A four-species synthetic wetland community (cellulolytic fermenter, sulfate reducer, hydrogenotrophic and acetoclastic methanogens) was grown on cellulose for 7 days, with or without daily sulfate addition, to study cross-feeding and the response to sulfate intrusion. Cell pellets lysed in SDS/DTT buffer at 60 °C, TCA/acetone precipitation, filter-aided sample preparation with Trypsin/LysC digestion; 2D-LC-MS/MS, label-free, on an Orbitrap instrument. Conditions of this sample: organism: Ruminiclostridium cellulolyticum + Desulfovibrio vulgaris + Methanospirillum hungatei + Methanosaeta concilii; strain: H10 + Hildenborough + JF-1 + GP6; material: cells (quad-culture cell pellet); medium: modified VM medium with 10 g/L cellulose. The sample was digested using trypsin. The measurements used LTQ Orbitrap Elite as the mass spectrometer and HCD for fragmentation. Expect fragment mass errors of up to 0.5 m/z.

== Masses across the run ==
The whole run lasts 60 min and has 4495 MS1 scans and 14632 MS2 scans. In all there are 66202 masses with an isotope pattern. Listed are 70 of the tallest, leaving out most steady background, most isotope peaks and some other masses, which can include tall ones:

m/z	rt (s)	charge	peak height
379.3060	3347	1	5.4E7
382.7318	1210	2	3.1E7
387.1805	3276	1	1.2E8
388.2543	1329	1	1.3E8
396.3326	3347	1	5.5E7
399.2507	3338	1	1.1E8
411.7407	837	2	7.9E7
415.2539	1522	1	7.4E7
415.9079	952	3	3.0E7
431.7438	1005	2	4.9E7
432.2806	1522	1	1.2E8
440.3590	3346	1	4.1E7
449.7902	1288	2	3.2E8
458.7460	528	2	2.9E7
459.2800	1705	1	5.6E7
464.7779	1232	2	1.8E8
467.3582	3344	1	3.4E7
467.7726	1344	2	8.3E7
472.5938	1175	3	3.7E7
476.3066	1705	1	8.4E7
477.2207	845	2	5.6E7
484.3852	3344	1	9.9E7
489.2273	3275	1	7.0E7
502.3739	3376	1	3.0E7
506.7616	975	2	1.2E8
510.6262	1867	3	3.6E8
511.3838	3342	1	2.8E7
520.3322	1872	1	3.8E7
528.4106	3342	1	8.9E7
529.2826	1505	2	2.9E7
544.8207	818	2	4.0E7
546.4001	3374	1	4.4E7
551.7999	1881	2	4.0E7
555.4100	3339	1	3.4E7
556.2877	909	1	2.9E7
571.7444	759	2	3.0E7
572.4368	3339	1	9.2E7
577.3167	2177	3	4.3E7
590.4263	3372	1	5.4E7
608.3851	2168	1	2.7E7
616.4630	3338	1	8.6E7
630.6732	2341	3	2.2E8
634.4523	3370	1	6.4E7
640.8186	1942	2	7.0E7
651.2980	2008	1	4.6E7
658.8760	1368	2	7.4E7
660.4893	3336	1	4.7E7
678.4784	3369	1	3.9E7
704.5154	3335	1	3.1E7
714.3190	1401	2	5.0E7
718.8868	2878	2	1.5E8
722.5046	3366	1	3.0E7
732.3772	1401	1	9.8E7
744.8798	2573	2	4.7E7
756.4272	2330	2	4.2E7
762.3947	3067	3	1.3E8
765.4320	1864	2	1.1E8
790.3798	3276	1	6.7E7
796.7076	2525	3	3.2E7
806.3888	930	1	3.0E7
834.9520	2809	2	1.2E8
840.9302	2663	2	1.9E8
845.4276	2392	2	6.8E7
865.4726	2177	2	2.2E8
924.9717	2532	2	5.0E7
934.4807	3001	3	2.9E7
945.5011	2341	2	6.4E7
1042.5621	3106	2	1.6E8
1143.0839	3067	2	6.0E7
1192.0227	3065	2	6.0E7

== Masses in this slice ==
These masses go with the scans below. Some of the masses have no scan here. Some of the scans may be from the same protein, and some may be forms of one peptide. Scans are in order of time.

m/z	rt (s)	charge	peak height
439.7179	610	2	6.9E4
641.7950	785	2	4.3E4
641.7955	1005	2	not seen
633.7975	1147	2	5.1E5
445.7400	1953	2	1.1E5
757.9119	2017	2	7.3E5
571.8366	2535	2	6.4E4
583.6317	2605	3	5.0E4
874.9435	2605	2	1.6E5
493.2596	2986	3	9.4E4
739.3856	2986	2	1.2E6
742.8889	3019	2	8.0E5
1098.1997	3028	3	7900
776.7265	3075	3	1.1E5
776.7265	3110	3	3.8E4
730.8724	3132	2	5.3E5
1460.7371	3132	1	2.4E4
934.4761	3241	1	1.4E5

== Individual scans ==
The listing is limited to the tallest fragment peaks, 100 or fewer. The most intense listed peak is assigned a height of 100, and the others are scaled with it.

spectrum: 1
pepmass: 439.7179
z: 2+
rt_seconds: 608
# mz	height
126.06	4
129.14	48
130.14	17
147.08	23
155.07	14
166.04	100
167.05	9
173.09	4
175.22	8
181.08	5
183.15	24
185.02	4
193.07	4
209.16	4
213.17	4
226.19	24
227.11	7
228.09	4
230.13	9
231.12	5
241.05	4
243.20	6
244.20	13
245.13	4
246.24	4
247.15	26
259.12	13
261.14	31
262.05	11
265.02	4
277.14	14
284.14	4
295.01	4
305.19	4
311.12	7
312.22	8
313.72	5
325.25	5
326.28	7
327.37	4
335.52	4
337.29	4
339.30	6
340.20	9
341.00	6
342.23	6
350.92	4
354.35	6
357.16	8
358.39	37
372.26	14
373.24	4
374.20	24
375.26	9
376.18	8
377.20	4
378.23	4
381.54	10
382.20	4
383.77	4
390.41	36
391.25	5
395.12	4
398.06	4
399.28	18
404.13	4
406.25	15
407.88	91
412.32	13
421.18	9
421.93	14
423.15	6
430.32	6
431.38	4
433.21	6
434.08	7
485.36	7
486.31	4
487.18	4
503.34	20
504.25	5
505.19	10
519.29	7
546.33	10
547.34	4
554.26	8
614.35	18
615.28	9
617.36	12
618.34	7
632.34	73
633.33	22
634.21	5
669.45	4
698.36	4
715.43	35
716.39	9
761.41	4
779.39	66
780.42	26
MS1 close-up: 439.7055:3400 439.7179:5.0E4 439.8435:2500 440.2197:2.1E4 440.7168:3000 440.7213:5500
Suggested sequence: VM[Oxidation]EELNK
Confidence: 99%
Source protein: Nitrogen regulatory protein P-II (Ccel_0157, B8I4J1)
Explained peaks: 129.14 y1-H2O+, 147.08 y1+, 247.15 b2+, 261.14 y2+, 374.20 y3+, 376.18 b3+, 390.41 y6++, 485.36 y4-H2O+, 487.18 b4-H2O+, 503.34 y4+, 504.25 y4+ isotope, 505.19 b4+, 614.35 y5-H2O+, 632.34 y5+, 633.33 y5+ isotope, 761.41 y6-H2O+, 779.39 y6+, 780.42 y6+ isotope

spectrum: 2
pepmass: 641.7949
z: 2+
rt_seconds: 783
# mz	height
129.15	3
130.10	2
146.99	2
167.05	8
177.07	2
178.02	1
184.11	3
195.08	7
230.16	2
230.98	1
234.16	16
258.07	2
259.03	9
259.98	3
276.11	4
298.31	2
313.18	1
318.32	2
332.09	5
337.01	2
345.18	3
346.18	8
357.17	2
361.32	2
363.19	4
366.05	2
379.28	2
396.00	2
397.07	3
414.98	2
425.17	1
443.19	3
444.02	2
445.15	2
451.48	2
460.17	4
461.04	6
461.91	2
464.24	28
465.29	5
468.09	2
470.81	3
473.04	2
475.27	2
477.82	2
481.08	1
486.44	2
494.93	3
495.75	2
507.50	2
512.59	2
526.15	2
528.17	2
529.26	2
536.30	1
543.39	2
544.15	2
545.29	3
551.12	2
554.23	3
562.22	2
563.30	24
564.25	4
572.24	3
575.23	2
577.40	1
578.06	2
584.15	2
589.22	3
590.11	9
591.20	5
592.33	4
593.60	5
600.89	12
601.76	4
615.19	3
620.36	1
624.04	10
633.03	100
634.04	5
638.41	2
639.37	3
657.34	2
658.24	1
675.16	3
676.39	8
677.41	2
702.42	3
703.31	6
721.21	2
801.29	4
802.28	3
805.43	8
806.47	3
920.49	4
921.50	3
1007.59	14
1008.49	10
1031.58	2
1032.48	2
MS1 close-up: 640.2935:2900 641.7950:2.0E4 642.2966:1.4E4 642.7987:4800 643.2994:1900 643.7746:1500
Suggested sequence: QM[Oxidation]SDEIVTESK
Confidence: 99%
Source protein: Transcriptional regulator, XRE family (Ccel_2256, B8I4U2)
Explained peaks: 129.15 y1-H2O+, 234.16 y2+, 259.03 b2-NH3+, 276.11 b2+, 460.17 b4-H2O+, 464.24 y4+, 465.29 y4+ isotope, 545.29 y5-H2O+, 563.30 y5+, 564.25 y5+ isotope, 589.22 b5-H2O+, 590.11 b5-NH3+, 633.03 precursor-H2O++, 676.39 y6+, 677.41 y6+ isotope, 703.31 b6-NH3+, 801.29 b7-H2O+, 805.43 y7+, 806.47 y7+ isotope, 1007.59 y9+, 1008.49 y9+ isotope

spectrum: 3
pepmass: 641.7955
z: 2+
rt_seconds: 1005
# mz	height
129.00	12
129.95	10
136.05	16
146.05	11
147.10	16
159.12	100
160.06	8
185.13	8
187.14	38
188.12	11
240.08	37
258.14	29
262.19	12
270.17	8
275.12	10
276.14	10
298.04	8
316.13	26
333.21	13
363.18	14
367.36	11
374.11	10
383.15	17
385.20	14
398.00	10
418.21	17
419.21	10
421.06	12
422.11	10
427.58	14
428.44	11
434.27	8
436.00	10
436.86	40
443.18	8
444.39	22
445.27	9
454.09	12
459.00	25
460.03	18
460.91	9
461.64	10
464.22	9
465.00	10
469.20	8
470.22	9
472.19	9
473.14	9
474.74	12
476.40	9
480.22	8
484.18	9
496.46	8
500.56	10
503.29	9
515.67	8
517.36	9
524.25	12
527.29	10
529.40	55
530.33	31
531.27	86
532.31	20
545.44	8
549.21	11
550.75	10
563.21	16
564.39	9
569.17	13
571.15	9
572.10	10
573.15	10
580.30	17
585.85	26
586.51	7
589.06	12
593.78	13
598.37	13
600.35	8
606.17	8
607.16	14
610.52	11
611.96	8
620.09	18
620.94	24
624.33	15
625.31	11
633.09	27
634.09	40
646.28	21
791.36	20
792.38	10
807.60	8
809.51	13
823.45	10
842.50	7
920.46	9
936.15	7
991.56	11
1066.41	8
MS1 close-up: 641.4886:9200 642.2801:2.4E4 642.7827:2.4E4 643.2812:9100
Suggested sequence: QM[Oxidation]SDEIVTESK
Confidence: 90%
Source protein: Transcriptional regulator, XRE family (Ccel_2256, B8I4U2)
Explained peaks: 147.10 y1+, 258.14 b2-H2O+, 363.18 b3+ or y3+, 464.22 y4+, 563.21 y5+, 607.16 b5+, 920.46 y8+ or b8+

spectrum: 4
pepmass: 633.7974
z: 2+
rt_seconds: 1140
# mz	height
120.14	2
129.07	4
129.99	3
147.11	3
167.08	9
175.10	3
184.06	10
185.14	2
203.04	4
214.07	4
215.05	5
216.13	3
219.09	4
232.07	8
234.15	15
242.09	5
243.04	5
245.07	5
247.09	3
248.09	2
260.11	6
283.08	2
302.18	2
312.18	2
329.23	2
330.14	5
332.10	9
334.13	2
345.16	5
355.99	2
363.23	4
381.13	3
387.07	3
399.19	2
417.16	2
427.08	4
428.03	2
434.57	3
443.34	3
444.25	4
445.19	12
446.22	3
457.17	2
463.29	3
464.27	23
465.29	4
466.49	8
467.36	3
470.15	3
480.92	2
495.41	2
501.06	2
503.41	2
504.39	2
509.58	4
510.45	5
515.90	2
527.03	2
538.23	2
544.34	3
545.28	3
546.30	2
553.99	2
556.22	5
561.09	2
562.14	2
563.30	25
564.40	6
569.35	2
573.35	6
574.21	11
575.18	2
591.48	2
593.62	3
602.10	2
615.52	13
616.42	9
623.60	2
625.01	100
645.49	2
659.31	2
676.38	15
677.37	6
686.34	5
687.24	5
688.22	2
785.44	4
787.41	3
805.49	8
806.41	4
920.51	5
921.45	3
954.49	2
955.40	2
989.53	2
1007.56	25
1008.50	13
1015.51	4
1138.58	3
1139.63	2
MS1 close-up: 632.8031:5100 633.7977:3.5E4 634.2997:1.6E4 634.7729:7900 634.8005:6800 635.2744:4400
Against scan 2, this peptide measures about 15.99 Da lighter. Recurring here: that scan's y2+, y4+, y5+, y6+, y7+ and y9+. Shifted by that mass: scan 2's b2+ to 260.11.
Suggested sequence: QMSDEIVTESK
Confidence: 99%
Source protein: Transcriptional regulator, XRE family (Ccel_2256, B8I4U2)
Explained peaks: 147.11 y1+, 232.07 a2+, 234.15 y2+, 242.09 b2-H2O+, 243.04 b2-NH3+, 260.11 b2+, 329.23 b3-H2O+, 330.14 b3-NH3+, 345.16 y3-H2O+, 363.23 y3+, 444.25 b4-H2O+, 445.19 b4-NH3+, 464.27 y4+, 465.29 y4+ isotope, 545.28 y5-H2O+, 563.30 y5+, 564.40 y5+ isotope, 574.21 b5-NH3+, 575.18 b5-NH3+ isotope, 625.01 precursor-H2O++, 676.38 y6+, 677.37 y6+ isotope, 686.34 b6-H2O+, 785.44 b7-H2O+, 787.41 y7-H2O+, 805.49 y7+, 806.41 y7+ isotope, 920.51 y8+, 921.45 y8+ isotope, 989.53 y9-H2O+, 1007.56 y9+, 1008.50 y9+ isotope, 1015.51 b9-H2O+, 1138.58 y10+, 1139.63 y10+ isotope

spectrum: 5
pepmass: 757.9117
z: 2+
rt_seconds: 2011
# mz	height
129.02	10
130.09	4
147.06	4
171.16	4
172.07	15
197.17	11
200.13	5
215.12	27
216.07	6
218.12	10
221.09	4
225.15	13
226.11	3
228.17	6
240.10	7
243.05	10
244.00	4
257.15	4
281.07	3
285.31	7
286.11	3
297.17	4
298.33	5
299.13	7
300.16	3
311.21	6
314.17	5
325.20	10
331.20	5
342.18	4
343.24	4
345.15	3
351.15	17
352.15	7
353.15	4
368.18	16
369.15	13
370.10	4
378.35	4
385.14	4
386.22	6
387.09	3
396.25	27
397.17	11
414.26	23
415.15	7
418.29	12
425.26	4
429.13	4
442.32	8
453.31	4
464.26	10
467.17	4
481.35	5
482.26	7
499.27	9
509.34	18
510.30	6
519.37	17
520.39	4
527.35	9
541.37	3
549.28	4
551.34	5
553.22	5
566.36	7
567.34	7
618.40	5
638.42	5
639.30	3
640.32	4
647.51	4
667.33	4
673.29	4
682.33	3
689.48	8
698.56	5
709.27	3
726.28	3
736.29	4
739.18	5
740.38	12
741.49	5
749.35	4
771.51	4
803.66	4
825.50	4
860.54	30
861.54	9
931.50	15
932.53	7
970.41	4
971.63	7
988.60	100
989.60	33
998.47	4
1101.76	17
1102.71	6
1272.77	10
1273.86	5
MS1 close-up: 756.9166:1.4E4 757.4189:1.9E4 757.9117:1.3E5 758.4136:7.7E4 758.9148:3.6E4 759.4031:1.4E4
Suggested sequence: EIGNIGAGNAVTSLAK
Confidence: 99%
Source protein: CheC, inhibitor of MCP methylation (Ccel_2025, B8I3M8)
Explained peaks: 147.06 y1+, 215.12 a2+, 218.12 y2+, 225.15 b2-H2O+, 243.05 b2+, 331.20 y3+, 386.22 a4+, 396.25 b4-H2O+, 414.26 b4+, 415.15 b4+ isotope, 418.29 y4+, 499.27 a5+, 509.34 b5-H2O+, 519.37 y5+, 520.39 y5+ isotope, 527.35 b5+, 566.36 b6-H2O+, 618.40 y6+, 638.42 b7-NH3+, 689.48 y7+, 860.54 y9+, 861.54 y9+ isotope, 931.50 y10+, 932.53 y10+ isotope, 971.63 y11-NH3+, 988.60 y11+, 989.60 y11+ isotope, 1101.76 y12+, 1102.71 y12+ isotope, 1272.77 y14+, 1273.86 y14+ isotope

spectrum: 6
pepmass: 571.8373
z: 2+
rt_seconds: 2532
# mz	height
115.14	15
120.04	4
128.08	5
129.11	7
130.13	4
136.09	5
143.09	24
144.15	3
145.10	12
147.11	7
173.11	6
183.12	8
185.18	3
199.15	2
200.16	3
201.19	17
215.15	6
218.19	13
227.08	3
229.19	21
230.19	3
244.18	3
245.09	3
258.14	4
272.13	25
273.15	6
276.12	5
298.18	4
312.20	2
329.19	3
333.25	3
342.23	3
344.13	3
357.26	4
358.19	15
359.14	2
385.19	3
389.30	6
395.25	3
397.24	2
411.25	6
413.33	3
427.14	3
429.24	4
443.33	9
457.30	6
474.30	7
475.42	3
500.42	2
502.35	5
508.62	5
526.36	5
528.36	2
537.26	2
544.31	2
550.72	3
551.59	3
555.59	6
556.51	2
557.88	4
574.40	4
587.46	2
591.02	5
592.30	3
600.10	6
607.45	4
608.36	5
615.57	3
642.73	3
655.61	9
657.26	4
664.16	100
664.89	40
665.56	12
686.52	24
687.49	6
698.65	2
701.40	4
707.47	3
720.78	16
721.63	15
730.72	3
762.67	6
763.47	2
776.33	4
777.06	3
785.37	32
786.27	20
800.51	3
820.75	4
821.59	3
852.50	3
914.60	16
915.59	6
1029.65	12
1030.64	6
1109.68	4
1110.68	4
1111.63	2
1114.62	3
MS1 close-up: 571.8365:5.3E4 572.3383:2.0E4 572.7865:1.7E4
Suggested sequence: LDEVIAIIEK
Confidence: 99%
Source protein: Nitrogen regulatory protein P-II (Ccel_0157, B8I4J1)
Explained peaks: 129.11 y1-H2O+, 147.11 y1+, 201.19 a2+, 229.19 b2+, 258.14 y2-H2O+, 276.12 y2+, 358.19 b3+, 359.14 b3+ isotope, 389.30 y3+, 429.24 a4+, 457.30 b4+, 502.35 y4+, 686.52 y6+, 687.49 y6+ isotope, 785.37 y7+, 786.27 y7+ isotope, 914.60 y8+, 915.59 y8+ isotope, 1029.65 y9+, 1030.64 y9+ isotope

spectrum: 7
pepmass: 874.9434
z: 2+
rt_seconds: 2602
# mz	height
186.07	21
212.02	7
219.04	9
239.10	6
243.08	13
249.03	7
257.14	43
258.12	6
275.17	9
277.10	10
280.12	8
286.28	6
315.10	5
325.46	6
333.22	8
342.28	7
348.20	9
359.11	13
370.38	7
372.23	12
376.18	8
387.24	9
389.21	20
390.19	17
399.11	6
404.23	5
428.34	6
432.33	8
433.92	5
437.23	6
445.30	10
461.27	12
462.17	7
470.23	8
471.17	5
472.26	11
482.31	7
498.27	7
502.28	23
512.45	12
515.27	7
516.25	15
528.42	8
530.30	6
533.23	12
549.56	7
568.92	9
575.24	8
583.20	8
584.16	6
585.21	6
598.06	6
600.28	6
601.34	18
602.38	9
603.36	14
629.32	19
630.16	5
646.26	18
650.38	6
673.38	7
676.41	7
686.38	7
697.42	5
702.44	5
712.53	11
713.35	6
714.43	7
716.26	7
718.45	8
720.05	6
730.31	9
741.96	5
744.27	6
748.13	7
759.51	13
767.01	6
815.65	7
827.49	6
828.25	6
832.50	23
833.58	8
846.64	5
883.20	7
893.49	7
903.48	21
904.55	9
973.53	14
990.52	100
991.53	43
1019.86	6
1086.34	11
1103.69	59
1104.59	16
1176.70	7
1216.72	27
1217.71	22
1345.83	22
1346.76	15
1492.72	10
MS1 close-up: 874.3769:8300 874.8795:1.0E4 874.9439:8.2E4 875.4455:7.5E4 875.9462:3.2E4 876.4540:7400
Suggested sequence: ANAFELISANDTLNQK
Confidence: 99%
Source protein: Radical SAM domain protein (Ccel_0983, B8I985)
Explained peaks: 186.07 b2+, 239.10 b3-H2O+, 257.14 b3+, 275.17 y2+, 372.23 y3-NH3+, 376.18 a4+, 387.24 b4-NH3+, 389.21 y3+, 404.23 b4+, 502.28 y4+, 515.27 b5-H2O+, 516.25 b5-NH3+, 533.23 b5+, 603.36 y5+, 629.32 b6-NH3+, 630.16 b6-NH3+ isotope, 646.26 b6+, 673.38 y12++, 718.45 y6+, 759.51 b7+, 832.50 y7+, 833.58 y7+ isotope, 903.48 y8+, 904.55 y8+ isotope, 973.53 y9-NH3+, 990.52 y9+, 991.53 y9+ isotope, 1103.69 y10+, 1104.59 y10+ isotope, 1216.72 y11+, 1217.71 y11+ isotope, 1345.83 y12+, 1346.76 y12+ isotope, 1492.72 y13+

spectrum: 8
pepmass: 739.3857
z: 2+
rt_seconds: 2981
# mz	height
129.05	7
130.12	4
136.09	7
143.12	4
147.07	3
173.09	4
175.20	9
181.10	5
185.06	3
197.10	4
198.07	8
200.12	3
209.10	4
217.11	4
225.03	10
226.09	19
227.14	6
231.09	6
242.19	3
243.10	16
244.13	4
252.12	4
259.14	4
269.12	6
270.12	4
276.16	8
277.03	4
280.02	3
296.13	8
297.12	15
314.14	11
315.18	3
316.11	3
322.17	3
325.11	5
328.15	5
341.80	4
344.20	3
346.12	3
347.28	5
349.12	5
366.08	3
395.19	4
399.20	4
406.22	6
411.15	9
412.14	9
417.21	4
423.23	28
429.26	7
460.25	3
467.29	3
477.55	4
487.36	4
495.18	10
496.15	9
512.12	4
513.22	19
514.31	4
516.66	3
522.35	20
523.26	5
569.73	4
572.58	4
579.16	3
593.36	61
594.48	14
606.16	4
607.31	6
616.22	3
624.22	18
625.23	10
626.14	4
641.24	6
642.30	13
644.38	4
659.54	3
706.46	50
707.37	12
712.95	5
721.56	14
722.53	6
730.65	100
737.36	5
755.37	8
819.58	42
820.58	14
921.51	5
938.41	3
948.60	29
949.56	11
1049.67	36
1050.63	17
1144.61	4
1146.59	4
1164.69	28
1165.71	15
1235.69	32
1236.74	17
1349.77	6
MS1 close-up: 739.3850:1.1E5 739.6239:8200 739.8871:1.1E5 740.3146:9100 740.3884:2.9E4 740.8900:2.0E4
Suggested sequence: QNADTELIAVFTR
Confidence: 99%
Source protein: Meso-diaminopimelate D-dehydrogenase (Ccel_2533, B8I696)
Explained peaks: 175.20 y1+, 225.03 b2-H2O+, 226.09 b2-NH3+, 243.10 b2+, 259.14 y2-NH3+, 276.16 y2+, 296.13 b3-H2O+, 297.12 b3-NH3+, 314.14 b3+, 406.22 y3-NH3+, 411.15 b4-H2O+, 412.14 b4-NH3+, 423.23 y3+, 429.26 b4+, 513.22 b5-NH3+, 514.31 b5-NH3+ isotope, 522.35 y4+, 523.26 y4+ isotope, 593.36 y5+, 594.48 y5+ isotope, 641.24 b6-H2O+, 642.30 b6-NH3+, 706.46 y6+, 707.37 y6+ isotope, 730.65 precursor-H2O++, 755.37 b7-NH3+, 819.58 y7+, 820.58 y7+ isotope, 938.41 b9-H2O+, 948.60 y8+, 949.56 y8+ isotope, 1049.67 y9+, 1050.63 y9+ isotope, 1146.59 y10-H2O+, 1164.69 y10+, 1165.71 y10+ isotope, 1235.69 y11+, 1236.74 y11+ isotope, 1349.77 y12+

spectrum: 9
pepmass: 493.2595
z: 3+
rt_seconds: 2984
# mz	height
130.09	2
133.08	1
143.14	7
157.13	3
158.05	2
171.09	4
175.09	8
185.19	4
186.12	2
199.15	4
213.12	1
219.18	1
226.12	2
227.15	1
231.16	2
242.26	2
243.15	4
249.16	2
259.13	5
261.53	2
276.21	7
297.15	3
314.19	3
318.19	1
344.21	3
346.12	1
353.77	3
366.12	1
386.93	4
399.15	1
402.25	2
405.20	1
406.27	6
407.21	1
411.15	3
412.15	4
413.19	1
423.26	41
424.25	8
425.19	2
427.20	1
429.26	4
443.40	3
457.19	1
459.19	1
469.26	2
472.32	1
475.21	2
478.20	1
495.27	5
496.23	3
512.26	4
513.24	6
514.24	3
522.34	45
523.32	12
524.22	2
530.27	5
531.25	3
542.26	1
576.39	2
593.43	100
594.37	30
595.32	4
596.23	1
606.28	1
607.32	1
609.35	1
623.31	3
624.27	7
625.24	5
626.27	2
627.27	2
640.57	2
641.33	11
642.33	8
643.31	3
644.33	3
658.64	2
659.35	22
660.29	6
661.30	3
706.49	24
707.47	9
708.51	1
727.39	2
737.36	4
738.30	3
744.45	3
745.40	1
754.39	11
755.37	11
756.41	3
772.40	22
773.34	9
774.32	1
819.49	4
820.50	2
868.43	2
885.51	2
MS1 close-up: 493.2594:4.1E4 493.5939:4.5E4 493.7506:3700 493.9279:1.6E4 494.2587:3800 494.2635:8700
The same neutral mass as scan 8, in a different charge state and at about the same time. The peaks in common include that scan's b4+, y1+, y2+, y3+, y4+, y5+, y6+ and y7+.
Suggested sequence: QNADTELIAVFTR
Confidence: 99%
Source protein: Meso-diaminopimelate D-dehydrogenase (Ccel_2533, B8I696)
Explained peaks: 157.13 y1-H2O+, 175.09 y1+, 226.12 b2-NH3+, 243.15 b2+, 276.21 y2+, 314.19 b3+, 353.77 y6++, 406.27 y3-NH3+, 407.21 y3-NH3+ isotope, 412.15 b4-NH3+, 413.19 b4-NH3+ isotope, 423.26 y3+, 424.25 y3+ isotope, 429.26 b4+, 512.26 b5-H2O+, 513.24 b5-NH3+, 522.34 y4+, 523.32 y4+ isotope, 530.27 b5+, 576.39 y5-NH3+, 593.43 y5+, 594.37 y5+ isotope, 641.33 b6-H2O+, 659.35 b6+, 660.29 b6+ isotope, 706.49 y6+, 707.47 y6+ isotope, 754.39 b7-H2O+, 755.37 b7-NH3+, 756.41 b7-NH3+ isotope, 772.40 b7+, 773.34 b7+ isotope, 819.49 y7+, 820.50 y7+ isotope

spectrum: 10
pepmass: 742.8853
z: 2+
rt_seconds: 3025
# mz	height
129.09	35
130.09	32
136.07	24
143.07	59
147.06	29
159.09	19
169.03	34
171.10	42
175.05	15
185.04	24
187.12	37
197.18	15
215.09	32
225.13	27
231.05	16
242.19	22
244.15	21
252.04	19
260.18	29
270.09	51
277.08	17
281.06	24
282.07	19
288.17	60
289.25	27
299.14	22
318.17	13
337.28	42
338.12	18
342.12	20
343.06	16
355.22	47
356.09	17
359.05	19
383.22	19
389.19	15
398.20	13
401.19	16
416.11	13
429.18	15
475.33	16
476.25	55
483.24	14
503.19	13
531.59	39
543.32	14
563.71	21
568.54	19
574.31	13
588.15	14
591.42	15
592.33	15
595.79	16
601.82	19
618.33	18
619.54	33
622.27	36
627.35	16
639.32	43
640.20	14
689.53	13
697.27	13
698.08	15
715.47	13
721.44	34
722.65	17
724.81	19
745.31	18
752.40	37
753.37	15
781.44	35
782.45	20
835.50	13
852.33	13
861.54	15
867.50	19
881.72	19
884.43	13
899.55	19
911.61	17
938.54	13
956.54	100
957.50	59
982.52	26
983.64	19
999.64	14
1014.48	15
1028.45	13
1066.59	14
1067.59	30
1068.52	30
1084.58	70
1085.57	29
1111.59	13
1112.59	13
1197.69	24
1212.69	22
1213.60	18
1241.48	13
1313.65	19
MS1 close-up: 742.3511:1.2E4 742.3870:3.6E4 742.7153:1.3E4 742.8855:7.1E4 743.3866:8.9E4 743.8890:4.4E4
Suggested sequence: EGTIQGFLYSELK
Confidence: 99%
Source protein: Radical SAM domain protein (Ccel_0983, B8I985)
Explained peaks: 129.09 y1-H2O+, 136.07 Imm-Y, 147.06 y1+, 159.09 a2+, 169.03 b2-H2O+, 187.12 b2+, 242.19 y2-H2O+, 260.18 y2+ or a3+, 270.09 b3-H2O+, 288.17 b3+, 383.22 b4-H2O+, 389.19 y3+, 401.19 b4+, 476.25 y4+, 639.32 y5+, 640.20 y5+ isotope, 752.40 y6+, 753.37 y6+ isotope, 899.55 y7+, 938.54 y8-H2O+, 956.54 y8+, 957.50 y8+ isotope, 1066.59 y9-H2O+, 1067.59 y9-NH3+, 1084.58 y9+, 1085.57 y9+ isotope, 1197.69 y10+

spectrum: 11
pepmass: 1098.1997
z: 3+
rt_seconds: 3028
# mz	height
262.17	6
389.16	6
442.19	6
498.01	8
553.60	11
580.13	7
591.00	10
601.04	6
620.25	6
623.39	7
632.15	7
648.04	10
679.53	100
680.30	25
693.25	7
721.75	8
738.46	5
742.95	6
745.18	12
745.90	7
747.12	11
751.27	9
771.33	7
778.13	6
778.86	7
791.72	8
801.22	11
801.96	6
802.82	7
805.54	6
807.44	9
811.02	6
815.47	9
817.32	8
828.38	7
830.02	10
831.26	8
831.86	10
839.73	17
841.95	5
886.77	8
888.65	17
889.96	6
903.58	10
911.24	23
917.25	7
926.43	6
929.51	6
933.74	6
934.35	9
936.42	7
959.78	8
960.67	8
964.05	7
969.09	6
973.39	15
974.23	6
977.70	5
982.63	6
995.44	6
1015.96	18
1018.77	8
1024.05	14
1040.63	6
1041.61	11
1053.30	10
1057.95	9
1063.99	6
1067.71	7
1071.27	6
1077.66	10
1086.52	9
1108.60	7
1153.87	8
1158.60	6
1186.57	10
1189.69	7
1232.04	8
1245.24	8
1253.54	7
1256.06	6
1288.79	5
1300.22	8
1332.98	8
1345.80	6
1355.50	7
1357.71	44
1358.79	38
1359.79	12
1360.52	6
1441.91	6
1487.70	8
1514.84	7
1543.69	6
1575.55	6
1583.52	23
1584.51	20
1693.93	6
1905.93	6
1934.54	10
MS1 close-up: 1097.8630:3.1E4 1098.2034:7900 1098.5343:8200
Suggested sequence: not identified

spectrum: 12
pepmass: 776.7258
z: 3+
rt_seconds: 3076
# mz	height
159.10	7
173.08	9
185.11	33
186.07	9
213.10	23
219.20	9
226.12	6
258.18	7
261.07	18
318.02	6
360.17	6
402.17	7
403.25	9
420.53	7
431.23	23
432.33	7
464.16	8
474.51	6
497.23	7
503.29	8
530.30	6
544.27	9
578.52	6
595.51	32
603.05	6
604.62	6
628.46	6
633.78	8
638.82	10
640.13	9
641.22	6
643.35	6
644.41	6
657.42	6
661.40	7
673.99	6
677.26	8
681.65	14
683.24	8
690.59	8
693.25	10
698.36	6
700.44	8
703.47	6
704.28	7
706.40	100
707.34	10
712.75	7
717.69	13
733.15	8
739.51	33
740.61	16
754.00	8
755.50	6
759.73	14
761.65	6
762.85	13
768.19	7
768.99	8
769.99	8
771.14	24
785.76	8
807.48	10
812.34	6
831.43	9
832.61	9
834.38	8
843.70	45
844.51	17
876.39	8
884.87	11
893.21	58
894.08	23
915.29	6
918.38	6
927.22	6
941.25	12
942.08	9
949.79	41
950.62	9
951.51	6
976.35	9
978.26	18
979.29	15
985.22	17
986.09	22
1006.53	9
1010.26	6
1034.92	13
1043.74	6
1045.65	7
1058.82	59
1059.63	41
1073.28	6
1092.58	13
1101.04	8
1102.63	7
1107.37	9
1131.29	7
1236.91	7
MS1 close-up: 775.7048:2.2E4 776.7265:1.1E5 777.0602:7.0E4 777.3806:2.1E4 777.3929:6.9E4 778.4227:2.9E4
Suggested sequence: LVFAIVHDEDGNRVMEELNK
Confidence: 99%
Source protein: Nitrogen regulatory protein P-II (Ccel_0157, B8I4J1)
Explained peaks: 185.11 a2+, 213.10 b2+, 261.07 y2+, 360.17 b3+, 403.25 a4+, 431.23 b4+, 432.33 b4+ isotope, 503.29 y4+, 544.27 b5+, 595.51 y10++, 643.35 b6+, 706.40 y18+++, 717.69 y12++, 739.51 y19+++, 843.70 y14++, 893.21 y15++, 949.79 y16++, 978.26 b17++, 985.22 y17++, 1006.53 b9-H2O+, 1034.92 b18++, 1058.82 y18++

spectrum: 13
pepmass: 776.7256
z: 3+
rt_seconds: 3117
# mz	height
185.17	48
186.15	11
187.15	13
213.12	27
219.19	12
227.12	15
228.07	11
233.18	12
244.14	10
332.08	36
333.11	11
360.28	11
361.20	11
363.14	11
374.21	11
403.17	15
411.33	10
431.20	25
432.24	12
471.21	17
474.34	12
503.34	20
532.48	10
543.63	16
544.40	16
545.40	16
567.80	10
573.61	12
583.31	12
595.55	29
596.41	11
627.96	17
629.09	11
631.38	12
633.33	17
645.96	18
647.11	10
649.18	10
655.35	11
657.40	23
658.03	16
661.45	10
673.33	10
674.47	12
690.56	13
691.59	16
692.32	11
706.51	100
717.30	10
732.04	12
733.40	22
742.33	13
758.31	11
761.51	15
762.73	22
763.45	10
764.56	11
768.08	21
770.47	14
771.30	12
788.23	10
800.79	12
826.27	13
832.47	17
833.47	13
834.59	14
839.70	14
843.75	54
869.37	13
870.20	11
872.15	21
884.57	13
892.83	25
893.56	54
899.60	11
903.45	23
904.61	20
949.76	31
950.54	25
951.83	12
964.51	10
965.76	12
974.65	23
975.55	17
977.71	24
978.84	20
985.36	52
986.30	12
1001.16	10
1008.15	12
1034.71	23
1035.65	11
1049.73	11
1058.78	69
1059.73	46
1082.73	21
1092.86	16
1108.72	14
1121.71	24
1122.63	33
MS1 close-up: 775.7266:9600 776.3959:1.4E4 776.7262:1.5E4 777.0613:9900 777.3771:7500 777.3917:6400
The same precursor as scan 12. Shared peaks include scan 12's y4+, y10++, y12++, y14++, y15++, y16++, y17++ and y18++.
Suggested sequence: LVFAIVHDEDGNRVMEELNK
Confidence: 99%
Source protein: Nitrogen regulatory protein P-II (Ccel_0157, B8I4J1)
Explained peaks: 185.17 a2+, 213.12 b2+, 332.08 a3+, 360.28 b3+, 374.21 y3+, 431.20 b4+, 503.34 y4+, 595.55 y10++, 717.30 y12++, 763.45 y6+, 843.75 y14++, 892.83 y15++, 949.76 y16++, 985.36 y17++, 1034.71 b18++, 1058.78 y18++

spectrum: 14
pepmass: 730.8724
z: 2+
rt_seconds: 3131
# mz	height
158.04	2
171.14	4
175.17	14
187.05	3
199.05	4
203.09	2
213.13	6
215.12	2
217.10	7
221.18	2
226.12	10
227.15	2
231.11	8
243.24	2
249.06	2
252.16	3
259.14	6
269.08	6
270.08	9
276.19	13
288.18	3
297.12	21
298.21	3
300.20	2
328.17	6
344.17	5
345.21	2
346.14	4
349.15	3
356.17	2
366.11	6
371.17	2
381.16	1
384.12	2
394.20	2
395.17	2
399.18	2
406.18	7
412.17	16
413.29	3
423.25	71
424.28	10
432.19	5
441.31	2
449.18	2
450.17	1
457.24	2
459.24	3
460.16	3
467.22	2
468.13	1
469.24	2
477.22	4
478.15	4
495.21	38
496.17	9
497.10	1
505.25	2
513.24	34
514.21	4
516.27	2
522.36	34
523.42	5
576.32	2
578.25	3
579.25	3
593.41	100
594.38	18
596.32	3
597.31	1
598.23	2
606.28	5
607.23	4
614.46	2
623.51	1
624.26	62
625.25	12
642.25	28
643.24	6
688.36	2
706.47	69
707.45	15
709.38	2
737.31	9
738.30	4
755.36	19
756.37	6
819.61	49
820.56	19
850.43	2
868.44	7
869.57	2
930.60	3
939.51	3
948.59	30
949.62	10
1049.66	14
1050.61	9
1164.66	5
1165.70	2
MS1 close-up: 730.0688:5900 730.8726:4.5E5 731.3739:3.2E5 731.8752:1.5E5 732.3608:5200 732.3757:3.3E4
Compared with scan 9, this peptide measures about 17.03 Da lighter. Recurring here: scan 9's y1+, y2+, y3+, y4+, y5+, y6+ and y7+. Moved by the same mass: scan 9's b2+ to 226.12, b3+ to 297.12, b4+ to 412.17, b5+ to 513.24, b6+ to 642.25.
Suggested sequence: [Gln->pyro-Glu]-QNADTELIAVFTR
Confidence: 99%
Source protein: Meso-diaminopimelate D-dehydrogenase (Ccel_2533, B8I696)
Explained peaks: 175.17 y1+, 226.12 b2+, 259.14 y2-NH3+, 269.08 a3+, 276.19 y2+, 297.12 b3+, 384.12 a4+, 394.20 b4-H2O+, 395.17 b4-NH3+, 406.18 y3-NH3+, 412.17 b4+, 413.29 b4+ isotope, 423.25 y3+, 424.28 y3+ isotope, 495.21 b5-H2O+, 505.25 y4-NH3+, 513.24 b5+, 514.21 b5+ isotope, 522.36 y4+, 523.42 y4+ isotope, 593.41 y5+, 594.38 y5+ isotope, 624.26 b6-H2O+, 642.25 b6+, 643.24 b6+ isotope, 706.47 y6+, 707.45 y6+ isotope, 737.31 b7-H2O+, 755.36 b7+, 756.37 b7+ isotope, 819.61 y7+, 820.56 y7+ isotope, 850.43 b8-H2O+, 868.44 b8+, 869.57 b8+ isotope, 930.60 y8-H2O+, 939.51 b9+, 948.59 y8+, 949.62 y8+ isotope, 1049.66 y9+, 1050.61 y9+ isotope, 1164.66 y10+, 1165.70 y10+ isotope

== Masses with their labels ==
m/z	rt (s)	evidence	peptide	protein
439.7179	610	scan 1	VM[Oxidation]EELNK	Nitrogen regulatory protein P-II (B8I4J1)
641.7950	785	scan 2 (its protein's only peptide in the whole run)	QM[Oxidation]SDEIVTESK	Transcriptional regulator, XRE family (B8I4U2) (rests on one peptide)
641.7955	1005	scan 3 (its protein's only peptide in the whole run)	QM[Oxidation]SDEIVTESK	Transcriptional regulator, XRE family (B8I4U2) (rests on one peptide)
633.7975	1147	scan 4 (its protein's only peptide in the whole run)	QMSDEIVTESK	Transcriptional regulator, XRE family (B8I4U2) (rests on one peptide)
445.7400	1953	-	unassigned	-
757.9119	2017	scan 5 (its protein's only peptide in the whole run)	EIGNIGAGNAVTSLAK	CheC, inhibitor of MCP methylation (B8I3M8) (rests on one peptide)
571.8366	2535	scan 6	LDEVIAIIEK	Nitrogen regulatory protein P-II (B8I4J1)
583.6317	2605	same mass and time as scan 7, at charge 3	ANAFELISANDTLNQK	Radical SAM domain protein (B8I985)
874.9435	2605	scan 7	ANAFELISANDTLNQK	Radical SAM domain protein (B8I985)
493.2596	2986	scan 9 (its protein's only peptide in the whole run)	QNADTELIAVFTR	Meso-diaminopimelate D-dehydrogenase (B8I696) (rests on one peptide)
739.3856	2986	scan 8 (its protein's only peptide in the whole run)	QNADTELIAVFTR	Meso-diaminopimelate D-dehydrogenase (B8I696) (rests on one peptide)
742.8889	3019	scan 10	EGTIQGFLYSELK	Radical SAM domain protein (B8I985)
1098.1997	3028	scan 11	unassigned	-
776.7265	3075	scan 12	LVFAIVHDEDGNRVMEELNK	Nitrogen regulatory protein P-II (B8I4J1)
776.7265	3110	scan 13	LVFAIVHDEDGNRVMEELNK	Nitrogen regulatory protein P-II (B8I4J1)
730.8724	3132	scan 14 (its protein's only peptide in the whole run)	[Gln->pyro-Glu]-QNADTELIAVFTR	Meso-diaminopimelate D-dehydrogenase (B8I696) (rests on one peptide)
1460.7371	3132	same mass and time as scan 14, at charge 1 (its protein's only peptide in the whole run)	[Gln->pyro-Glu]-QNADTELIAVFTR	Meso-diaminopimelate D-dehydrogenase (B8I696) (rests on one peptide)
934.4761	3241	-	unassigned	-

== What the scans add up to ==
- Scans 1, 6, 12 and 13: 3 peptides of Nitrogen regulatory protein P-II (Ccel_0157, B8I4J1). These scans cover residues 3-22 and 53-62 of its 109 residues.
- Scans 7 and 10: 2 peptides of Radical SAM domain protein (Ccel_0983, B8I985). These scans cover residues 117-132 and 268-280 of its 442 residues.